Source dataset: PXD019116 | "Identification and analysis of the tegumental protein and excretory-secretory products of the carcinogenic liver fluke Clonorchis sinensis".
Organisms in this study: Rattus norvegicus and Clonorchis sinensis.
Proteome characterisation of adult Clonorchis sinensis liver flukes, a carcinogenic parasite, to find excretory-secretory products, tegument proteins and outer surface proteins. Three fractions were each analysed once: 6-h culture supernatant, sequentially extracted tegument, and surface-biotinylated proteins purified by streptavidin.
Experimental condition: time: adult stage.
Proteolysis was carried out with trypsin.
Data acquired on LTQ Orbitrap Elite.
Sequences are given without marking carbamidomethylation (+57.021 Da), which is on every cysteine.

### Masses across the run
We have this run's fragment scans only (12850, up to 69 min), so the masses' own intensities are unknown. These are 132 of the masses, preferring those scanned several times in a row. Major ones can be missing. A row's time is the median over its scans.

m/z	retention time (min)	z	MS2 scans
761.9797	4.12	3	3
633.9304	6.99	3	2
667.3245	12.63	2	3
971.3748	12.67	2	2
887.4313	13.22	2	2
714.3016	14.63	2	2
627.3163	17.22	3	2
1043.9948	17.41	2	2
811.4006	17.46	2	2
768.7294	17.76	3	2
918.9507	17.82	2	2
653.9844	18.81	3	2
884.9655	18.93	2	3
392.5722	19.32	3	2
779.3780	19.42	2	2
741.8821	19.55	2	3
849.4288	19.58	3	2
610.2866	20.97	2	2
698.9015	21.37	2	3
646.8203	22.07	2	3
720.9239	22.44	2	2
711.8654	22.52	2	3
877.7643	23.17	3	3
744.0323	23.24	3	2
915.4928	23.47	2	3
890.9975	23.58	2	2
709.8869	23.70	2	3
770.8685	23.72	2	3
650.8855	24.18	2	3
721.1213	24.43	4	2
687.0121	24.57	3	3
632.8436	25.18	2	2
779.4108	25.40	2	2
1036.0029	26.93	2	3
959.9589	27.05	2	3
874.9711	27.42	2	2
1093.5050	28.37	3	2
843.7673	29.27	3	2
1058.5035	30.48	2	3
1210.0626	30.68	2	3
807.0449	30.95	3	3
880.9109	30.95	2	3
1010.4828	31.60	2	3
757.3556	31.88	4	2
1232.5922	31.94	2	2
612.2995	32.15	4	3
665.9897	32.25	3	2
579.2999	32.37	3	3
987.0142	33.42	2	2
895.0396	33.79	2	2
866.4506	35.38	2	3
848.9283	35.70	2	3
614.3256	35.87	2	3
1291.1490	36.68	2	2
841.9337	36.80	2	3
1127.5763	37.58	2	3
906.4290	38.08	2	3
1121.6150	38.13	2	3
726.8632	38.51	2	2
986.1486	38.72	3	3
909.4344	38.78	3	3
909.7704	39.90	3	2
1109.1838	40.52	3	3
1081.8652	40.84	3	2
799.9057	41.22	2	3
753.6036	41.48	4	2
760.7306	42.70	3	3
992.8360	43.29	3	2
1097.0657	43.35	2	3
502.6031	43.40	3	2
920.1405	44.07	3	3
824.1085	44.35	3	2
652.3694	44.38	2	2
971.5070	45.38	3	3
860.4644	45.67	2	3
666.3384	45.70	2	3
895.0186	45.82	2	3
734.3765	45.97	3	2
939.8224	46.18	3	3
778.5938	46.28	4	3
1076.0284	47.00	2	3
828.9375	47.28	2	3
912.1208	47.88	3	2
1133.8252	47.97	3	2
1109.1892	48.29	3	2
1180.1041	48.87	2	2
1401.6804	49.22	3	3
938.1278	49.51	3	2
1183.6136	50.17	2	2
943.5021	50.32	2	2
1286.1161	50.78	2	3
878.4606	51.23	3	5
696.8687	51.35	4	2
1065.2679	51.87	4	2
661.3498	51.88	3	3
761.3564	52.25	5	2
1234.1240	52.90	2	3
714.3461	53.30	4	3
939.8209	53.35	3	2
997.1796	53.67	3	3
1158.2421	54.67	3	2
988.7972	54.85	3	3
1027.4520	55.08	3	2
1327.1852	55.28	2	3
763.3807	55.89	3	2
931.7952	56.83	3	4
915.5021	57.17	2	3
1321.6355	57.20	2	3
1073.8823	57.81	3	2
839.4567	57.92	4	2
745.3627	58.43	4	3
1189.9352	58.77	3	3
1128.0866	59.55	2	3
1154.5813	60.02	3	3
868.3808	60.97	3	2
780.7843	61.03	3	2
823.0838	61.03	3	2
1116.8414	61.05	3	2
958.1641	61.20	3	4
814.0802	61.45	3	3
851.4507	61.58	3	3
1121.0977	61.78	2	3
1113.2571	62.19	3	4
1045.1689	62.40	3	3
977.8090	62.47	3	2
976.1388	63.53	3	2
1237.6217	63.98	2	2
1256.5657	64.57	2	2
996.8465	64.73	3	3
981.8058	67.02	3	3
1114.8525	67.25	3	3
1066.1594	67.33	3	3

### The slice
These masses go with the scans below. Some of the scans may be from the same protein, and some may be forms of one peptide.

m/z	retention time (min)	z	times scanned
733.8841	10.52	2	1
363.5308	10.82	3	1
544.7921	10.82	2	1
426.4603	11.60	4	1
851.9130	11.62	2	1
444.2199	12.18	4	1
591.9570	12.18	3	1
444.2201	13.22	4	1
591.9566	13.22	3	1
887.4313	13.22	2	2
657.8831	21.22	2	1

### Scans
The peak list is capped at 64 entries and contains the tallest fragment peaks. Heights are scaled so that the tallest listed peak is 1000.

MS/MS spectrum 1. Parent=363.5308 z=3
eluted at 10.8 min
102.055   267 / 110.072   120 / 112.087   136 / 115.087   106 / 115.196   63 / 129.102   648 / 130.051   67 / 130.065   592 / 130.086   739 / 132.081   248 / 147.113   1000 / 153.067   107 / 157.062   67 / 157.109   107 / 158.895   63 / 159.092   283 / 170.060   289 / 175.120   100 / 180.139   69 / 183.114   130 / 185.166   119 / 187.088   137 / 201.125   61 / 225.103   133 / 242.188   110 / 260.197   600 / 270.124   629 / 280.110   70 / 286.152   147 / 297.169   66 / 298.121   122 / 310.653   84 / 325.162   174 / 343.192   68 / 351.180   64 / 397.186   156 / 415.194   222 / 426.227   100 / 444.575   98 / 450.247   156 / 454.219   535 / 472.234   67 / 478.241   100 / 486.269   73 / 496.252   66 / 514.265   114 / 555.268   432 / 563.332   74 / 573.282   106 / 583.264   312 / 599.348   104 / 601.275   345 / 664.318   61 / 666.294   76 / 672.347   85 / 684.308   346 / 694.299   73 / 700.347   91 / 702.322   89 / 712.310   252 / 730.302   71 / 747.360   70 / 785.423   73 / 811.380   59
Annotated peaks: 102.055 a1 | 112.087 immonium R-17 | 129.102 y1-18 | 130.086 y1-17 | 147.113 y1 | 159.092 immonium W | 180.139 y3^2 | 242.188 y2-18 | 260.197 y2 | 286.152 internal-RE | 298.121 b2-18 | 415.194 b6^2 | 454.219 b3-18 | 472.234 b3 | 514.265 internal-REEV | 573.282 a4 | 583.264 b4-18 | 599.348 y5-18 | 601.275 b4 | 702.322 a5 | 712.310 b5-18 | 730.302 b5 | 811.380 b6-18
Possible identities:
#1 EWREEVLK (very high)

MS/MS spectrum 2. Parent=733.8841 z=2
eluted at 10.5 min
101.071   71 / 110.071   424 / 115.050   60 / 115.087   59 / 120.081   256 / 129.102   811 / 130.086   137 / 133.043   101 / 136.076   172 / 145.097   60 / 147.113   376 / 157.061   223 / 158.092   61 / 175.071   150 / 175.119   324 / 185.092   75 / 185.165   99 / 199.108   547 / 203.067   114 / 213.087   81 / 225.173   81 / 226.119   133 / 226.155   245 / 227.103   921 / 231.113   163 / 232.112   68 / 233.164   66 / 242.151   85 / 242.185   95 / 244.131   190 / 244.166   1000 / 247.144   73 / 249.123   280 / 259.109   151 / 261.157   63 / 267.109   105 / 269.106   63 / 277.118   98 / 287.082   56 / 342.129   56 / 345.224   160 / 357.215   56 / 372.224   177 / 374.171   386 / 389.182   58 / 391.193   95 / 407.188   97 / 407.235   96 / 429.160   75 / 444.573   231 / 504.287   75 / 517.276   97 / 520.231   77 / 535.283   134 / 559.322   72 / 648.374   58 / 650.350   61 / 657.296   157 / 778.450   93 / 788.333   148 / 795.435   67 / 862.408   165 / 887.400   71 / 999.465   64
Annotated peaks: 120.081 immonium F | 129.102 y1-18 | 130.086 y1-17 | 136.076 immonium Y | 147.113 y1 | 175.071 a2 | 203.067 b2 | 226.155 y2-18 | 244.166 y2 | 342.129 internal-DPE | 357.215 internal-LKD | 372.224 internal-KDK | 374.171 internal-PEF | 429.160 b4 | 650.350 y5 | 778.450 y6
Possible identities:
#1 SDPEFLKDKYPK (very high)

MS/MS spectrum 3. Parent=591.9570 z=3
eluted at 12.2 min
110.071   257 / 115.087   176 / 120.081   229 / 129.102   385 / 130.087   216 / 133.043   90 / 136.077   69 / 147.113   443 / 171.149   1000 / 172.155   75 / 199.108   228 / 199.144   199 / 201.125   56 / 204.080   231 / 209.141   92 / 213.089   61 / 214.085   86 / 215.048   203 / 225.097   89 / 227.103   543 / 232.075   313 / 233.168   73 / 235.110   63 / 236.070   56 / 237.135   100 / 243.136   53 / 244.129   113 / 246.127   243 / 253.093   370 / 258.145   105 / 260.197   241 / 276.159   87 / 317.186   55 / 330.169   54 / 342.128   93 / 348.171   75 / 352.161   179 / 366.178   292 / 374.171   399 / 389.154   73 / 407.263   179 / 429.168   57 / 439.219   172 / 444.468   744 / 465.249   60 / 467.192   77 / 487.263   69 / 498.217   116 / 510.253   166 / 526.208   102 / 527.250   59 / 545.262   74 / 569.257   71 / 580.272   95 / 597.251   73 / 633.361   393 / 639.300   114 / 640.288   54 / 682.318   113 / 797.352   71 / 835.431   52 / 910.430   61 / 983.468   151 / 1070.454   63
Annotated peaks: 110.071 immonium H | 120.081 immonium F | 129.102 y1-18 | 130.087 y1-17 | 133.043 immonium C(cam) | 147.113 y1 | 204.080 a2 | 232.075 b2 | 260.197 y2 | 317.186 y5^2 | 342.128 internal-DPE | 352.161 internal-DHV | 366.178 y6-17^2 | 374.171 internal-PEF | 407.263 y3 | 465.249 internal-LDHV | 526.208 internal-CLDH | 597.251 b5 | 633.361 y5 | 835.431 y7
Possible identities:
#1 ACLDHVDKSDPEFLK (very high)

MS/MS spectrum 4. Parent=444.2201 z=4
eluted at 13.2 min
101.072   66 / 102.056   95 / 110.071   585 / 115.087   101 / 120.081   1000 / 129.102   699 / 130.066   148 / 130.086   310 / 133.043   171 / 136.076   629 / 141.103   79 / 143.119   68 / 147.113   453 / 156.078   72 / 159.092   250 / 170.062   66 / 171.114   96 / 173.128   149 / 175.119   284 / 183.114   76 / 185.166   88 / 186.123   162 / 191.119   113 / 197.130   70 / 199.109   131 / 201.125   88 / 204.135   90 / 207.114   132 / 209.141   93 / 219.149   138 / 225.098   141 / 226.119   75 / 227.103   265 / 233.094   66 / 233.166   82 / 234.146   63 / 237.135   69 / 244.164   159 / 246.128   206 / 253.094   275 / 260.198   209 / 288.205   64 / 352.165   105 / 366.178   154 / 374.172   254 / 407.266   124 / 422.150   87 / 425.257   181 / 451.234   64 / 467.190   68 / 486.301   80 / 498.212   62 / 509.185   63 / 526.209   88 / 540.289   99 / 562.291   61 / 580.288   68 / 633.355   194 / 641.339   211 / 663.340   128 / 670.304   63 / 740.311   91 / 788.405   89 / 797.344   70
The same neutral mass as scan 3, at another charge. The peaks in common include scan 3's y1, y2, y3 and y5.
Annotated peaks: 102.056 immonium E | 110.071 immonium H | 120.081 immonium F | 129.102 y1-18 | 130.086 y1-17 | 133.043 immonium C(cam) | 147.113 y1 | 204.135 y3^2 | 260.198 y2 | 366.178 y6-17^2 | 374.172 internal-PEF | 407.266 y3 | 467.190 internal-DHVD | 526.209 internal-CLDH | 633.355 y5
Possible identities:
#1 ACLDHVDKSDPEFLK (moderate)

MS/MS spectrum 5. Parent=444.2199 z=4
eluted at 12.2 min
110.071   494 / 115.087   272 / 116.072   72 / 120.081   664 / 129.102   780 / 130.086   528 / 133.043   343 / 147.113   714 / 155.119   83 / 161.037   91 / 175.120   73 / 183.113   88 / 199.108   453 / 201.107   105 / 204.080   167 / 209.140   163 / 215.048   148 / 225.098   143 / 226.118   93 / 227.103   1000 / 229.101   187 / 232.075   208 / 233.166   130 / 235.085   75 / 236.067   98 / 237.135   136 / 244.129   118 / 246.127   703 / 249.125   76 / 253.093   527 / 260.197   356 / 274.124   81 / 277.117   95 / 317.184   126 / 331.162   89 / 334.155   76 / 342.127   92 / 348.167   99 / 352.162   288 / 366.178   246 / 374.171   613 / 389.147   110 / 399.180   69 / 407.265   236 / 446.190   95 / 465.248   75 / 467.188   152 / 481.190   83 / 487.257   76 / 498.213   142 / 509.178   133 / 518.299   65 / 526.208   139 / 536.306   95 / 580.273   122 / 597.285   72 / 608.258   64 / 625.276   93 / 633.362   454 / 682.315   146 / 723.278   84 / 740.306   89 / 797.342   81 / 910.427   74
The same neutral mass as scan 3, at another charge and at about the same time. Recurring here: that scan's b2, y1, y2, y3, y5 and y5^2.
Annotated peaks: 110.071 immonium H | 120.081 immonium F | 129.102 y1-18 | 130.086 y1-17 | 133.043 immonium C(cam) | 147.113 y1 | 204.080 a2 | 232.075 b2 | 260.197 y2 | 317.184 y5^2 | 331.162 internal-DKS | 342.127 internal-DPE | 352.162 internal-DHV | 366.178 internal-LDH | 374.171 internal-PEF | 389.147 internal-CLD | 407.265 y3 | 446.190 internal-DKSD | 465.248 internal-LDHV | 467.188 internal-DHVD | 487.257 internal-PEFL | 518.299 y4-18 | 526.208 internal-CLDH | 536.306 y4 | 633.362 y5
Possible identities:
#1 ACLDHVDKSDPEFLK (high)

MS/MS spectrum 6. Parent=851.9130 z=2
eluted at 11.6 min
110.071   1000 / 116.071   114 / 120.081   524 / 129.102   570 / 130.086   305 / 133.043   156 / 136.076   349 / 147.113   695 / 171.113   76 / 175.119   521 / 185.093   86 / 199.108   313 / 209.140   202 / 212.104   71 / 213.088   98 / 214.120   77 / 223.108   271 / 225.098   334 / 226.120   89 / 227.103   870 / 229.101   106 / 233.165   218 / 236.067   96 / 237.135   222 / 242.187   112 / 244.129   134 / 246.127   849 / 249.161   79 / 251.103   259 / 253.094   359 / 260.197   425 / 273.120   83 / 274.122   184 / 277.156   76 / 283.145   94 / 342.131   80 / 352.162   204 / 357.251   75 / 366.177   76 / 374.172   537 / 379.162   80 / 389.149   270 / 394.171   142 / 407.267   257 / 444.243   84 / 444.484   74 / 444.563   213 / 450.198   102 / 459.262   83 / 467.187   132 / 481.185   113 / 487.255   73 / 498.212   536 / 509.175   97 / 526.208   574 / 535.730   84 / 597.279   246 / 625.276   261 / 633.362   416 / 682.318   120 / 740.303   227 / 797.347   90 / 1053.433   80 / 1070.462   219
Relative to scan 3, the neutral mass is about 71.04 Da lighter. Recurring here: that scan's y1, y2, y3 and y5. Moved by the same mass: that scan's b5 to 526.208 (b4 here).
Annotated peaks: 110.071 immonium H | 120.081 immonium F | 129.102 y1-18 | 130.086 y1-17 | 133.043 a1 | 147.113 y1 | 185.093 internal-DP-28 | 199.108 internal-PE-28 | 209.140 internal-HV-28 | 213.088 internal-DP | 225.098 internal-DH-28 | 227.103 internal-PE | 237.135 internal-HV | 242.187 y2-18 | 244.129 internal-DK | 246.127 a2 | 253.094 internal-DH | 260.197 y2 | 274.122 b2 | 342.131 internal-DPE | 352.162 internal-DHV | 366.177 internal-LDH | 374.172 internal-PEF | 389.149 b3 | 407.267 y3 | 467.187 internal-DHVD | 487.255 internal-PEFL | 498.212 a4 | 526.208 b4 | 535.730 b9^2 | 597.279 a5 | 625.276 b5 | 633.362 y5 | 740.303 b6 | 1053.433 b9-17 | 1070.462 b9
Possible identities:
#1 CLDHVDKSDPEFLK (very high)

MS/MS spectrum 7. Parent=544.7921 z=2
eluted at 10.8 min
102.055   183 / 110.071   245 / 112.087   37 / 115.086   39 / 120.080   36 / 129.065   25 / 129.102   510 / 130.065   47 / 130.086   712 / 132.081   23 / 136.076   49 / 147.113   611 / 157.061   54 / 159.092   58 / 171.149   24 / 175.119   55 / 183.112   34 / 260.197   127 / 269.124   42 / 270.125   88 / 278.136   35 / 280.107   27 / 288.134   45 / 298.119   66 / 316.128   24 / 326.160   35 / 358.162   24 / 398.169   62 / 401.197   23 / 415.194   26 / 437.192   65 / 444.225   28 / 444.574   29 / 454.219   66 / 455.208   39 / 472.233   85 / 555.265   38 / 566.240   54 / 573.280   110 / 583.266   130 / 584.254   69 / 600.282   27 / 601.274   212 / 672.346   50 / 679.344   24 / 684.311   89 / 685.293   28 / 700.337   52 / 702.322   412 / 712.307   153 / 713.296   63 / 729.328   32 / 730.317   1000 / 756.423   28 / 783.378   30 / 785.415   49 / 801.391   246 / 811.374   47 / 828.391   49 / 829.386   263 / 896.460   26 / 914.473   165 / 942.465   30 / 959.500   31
Same neutral mass as scan 1, in a different charge state and at about the same time. Recurring here: scan 1's b3, b4, b5, b6^2, y1 and y2.
Annotated peaks: 102.055 a1 | 112.087 immonium R-17 | 129.102 y1-18 | 130.086 y1-17 | 147.113 y1 | 159.092 immonium W | 260.197 y2 | 288.134 a2 | 298.119 b2-18 | 316.128 b2 | 358.162 internal-EEV | 415.194 b6^2 | 454.219 b3-18 | 455.208 b3-17 | 472.233 b3 | 573.280 a4 | 583.266 b4-18 | 584.254 b4-17 | 601.274 b4 | 702.322 a5 | 712.307 b5-18 | 713.296 b5-17 | 730.317 b5 | 756.423 y6-17 | 801.391 a6 | 811.374 b6-18 | 829.386 b6 | 914.473 a7 | 942.465 b7
Possible identities:
#1 EWREEVLK (very high)

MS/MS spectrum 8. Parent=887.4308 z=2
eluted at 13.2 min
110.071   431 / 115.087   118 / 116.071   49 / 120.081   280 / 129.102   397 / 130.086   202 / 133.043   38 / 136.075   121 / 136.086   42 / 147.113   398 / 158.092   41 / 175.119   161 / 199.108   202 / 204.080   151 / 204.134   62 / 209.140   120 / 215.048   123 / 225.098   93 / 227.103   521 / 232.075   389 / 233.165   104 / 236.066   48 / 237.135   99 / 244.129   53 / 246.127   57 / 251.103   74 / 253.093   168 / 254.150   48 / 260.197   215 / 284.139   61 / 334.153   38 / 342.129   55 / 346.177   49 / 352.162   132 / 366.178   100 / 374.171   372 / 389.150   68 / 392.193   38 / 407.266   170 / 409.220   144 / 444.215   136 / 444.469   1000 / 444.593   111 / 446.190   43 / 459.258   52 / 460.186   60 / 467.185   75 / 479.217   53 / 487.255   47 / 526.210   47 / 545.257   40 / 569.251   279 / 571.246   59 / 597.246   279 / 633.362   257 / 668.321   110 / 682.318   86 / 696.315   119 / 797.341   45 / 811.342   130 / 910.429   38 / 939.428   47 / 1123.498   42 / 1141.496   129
Same neutral mass as scan 3, at another charge. Shared peaks include scan 3's b2, b5, y1, y2, y3 and y5.
Annotated peaks: 110.071 immonium H | 120.081 immonium F | 129.102 y1-18 | 130.086 y1-17 | 133.043 immonium C(cam) | 147.113 y1 | 204.080 a2 | 232.075 b2 | 260.197 y2 | 342.129 internal-DPE | 352.162 internal-DHV | 366.178 internal-LDH | 374.171 internal-PEF | 389.150 internal-CLD | 407.266 y3 | 446.190 internal-DKSD | 460.186 b4 | 467.185 internal-DHVD | 487.255 internal-PEFL | 526.210 internal-CLDH | 569.251 a5 | 571.246 b10^2 | 597.246 b5 | 633.362 y5 | 668.321 a6 | 696.315 b6 | 811.342 b7 | 939.428 b8 | 1141.496 b10
Possible identities:
#1 ACLDHVDKSDPEFLK (very high)

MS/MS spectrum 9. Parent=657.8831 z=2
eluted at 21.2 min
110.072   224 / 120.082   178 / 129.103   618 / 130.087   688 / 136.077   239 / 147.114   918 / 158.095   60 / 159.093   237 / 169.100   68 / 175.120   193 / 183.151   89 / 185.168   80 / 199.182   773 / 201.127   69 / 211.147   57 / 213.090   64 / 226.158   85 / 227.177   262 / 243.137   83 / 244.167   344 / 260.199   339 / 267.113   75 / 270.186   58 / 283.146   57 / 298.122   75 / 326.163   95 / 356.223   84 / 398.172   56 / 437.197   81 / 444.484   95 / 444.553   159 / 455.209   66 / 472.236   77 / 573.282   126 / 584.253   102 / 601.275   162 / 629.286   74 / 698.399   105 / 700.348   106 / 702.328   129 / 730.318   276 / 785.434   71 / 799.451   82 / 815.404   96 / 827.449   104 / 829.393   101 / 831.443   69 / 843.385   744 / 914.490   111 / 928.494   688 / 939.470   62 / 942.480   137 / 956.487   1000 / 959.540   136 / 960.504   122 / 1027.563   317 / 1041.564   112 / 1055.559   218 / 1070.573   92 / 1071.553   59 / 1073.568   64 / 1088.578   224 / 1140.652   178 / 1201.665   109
Relative to scan 1, the neutral mass is about 226.18 Da heavier. Shared peaks include that scan's y1 and y2. Moved by the same mass: scan 1's b3 to 698.399 (b5 here), b4 to 827.449 (b6 here), b5 to 956.487 (b7 here).
Annotated peaks: 129.103 y1-18 | 130.087 y1-17 | 147.114 y1 | 159.093 immonium W | 199.182 a2 | 227.177 b2 | 243.137 internal-LE | 260.199 y2 | 356.223 b3 | 472.236 internal-EWR | 601.275 internal-EWRE | 698.399 b5 | 799.451 a6 | 827.449 b6 | 928.494 a7 | 939.470 b7-17 | 956.487 b7 | 959.540 y7 | 1027.563 a8 | 1055.559 b8 | 1070.573 y8-18 | 1071.553 y8-17 | 1088.578 y8 | 1201.665 y9
Possible identities:
#1 LLEWREEVLK (very high)

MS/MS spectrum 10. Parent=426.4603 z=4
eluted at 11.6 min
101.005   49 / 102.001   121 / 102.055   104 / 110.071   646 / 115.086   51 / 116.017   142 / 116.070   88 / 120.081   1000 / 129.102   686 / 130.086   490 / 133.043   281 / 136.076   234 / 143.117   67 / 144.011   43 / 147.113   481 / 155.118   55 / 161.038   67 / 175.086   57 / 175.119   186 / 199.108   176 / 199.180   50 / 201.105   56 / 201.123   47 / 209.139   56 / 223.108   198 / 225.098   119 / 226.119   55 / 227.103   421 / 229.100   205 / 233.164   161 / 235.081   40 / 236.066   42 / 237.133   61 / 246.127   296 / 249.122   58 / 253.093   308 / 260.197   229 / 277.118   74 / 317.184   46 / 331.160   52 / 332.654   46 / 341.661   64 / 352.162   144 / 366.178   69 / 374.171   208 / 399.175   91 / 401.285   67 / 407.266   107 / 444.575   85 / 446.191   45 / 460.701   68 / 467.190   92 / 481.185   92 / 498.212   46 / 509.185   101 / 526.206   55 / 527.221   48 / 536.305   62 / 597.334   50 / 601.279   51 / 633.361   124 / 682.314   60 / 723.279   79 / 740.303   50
The same neutral mass as scan 6, in a different charge state and at about the same time. Shared peaks include that scan's b4, b6, y1, y2, y3 and y5.
Annotated peaks: 102.055 immonium E | 110.071 immonium H | 120.081 immonium F | 129.102 y1-18 | 130.086 y1-17 | 133.043 a1 | 147.113 y1 | 199.108 internal-PE-28 | 209.139 internal-HV-28 | 225.098 internal-DH-28 | 227.103 internal-PE | 237.133 internal-HV | 246.127 a2 | 249.122 internal-EF-28 | 253.093 internal-DH | 260.197 y2 | 277.118 internal-EF | 317.184 y5^2 | 331.160 internal-DKS | 352.162 internal-DHV | 366.178 internal-LDH | 374.171 internal-PEF | 407.266 y3 | 446.191 internal-DKSD | 467.190 internal-DHVD | 498.212 a4 | 526.206 b4 | 527.221 b9-17^2 | 536.305 y4 | 633.361 y5 | 740.303 b6
Possible identities:
#1 CLDHVDKSDPEFLK (very high)

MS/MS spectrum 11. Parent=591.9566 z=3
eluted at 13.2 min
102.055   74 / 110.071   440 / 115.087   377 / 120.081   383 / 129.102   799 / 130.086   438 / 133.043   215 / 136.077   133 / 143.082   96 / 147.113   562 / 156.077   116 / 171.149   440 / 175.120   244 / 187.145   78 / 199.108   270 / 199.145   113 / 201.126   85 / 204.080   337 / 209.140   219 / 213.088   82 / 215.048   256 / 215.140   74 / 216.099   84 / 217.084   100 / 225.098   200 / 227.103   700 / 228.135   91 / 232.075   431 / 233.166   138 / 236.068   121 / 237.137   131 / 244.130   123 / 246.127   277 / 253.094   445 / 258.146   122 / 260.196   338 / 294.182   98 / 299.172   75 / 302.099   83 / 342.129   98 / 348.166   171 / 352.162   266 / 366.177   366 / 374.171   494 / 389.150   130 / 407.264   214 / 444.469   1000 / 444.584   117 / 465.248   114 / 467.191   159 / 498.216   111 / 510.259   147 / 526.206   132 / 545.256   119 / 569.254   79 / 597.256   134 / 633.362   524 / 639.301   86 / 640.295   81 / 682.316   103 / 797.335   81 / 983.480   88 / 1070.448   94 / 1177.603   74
The same neutral mass as scan 8, at another charge and at about the same time. Recurring here: scan 8's b2, y1, y2, y3 and y5.
Annotated peaks: 102.055 immonium E | 110.071 immonium H | 120.081 immonium F | 129.102 y1-18 | 130.086 y1-17 | 133.043 immonium C(cam) | 147.113 y1 | 204.080 a2 | 232.075 b2 | 260.196 y2 | 342.129 internal-DPE | 352.162 internal-DHV | 366.177 internal-LDH | 374.171 internal-PEF | 389.150 internal-CLD | 407.264 y3 | 465.248 internal-LDHV | 467.191 internal-DHVD | 526.206 internal-CLDH | 633.362 y5 | 1177.603 y10
Possible identities:
#1 ACLDHVDKSDPEFLK (high)

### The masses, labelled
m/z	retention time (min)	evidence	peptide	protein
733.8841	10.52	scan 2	SDPEFLKDKYPK	Prostaglandin-H2 D-isomerase (H2KVT7)
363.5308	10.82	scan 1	EWREEVLK	Prostaglandin-H2 D-isomerase (H2KVT7)
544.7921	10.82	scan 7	EWREEVLK	Prostaglandin-H2 D-isomerase (H2KVT7)
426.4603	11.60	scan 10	CLDHVDKSDPEFLK	Prostaglandin-H2 D-isomerase (H2KVT7)
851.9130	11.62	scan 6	CLDHVDKSDPEFLK	Prostaglandin-H2 D-isomerase (H2KVT7)
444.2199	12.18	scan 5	ACLDHVDKSDPEFLK	Prostaglandin-H2 D-isomerase (H2KVT7)
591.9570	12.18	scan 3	ACLDHVDKSDPEFLK	Prostaglandin-H2 D-isomerase (H2KVT7)
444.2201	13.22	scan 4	ACLDHVDKSDPEFLK (uncertain)	Prostaglandin-H2 D-isomerase (H2KVT7), if the peptide is right
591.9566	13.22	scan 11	ACLDHVDKSDPEFLK	Prostaglandin-H2 D-isomerase (H2KVT7)
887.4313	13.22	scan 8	ACLDHVDKSDPEFLK	Prostaglandin-H2 D-isomerase (H2KVT7)
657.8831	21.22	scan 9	LLEWREEVLK	Prostaglandin-H2 D-isomerase (H2KVT7)

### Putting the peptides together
- Scans 1, 2, 3, 5, 6, 7, 8, 9, 10 and 11: 5 peptides of Prostaglandin-H2 D-isomerase (CLF_113114, H2KVT7). These scans cover residues 167-196 of its 213 residues. Scan 4 may belong here too.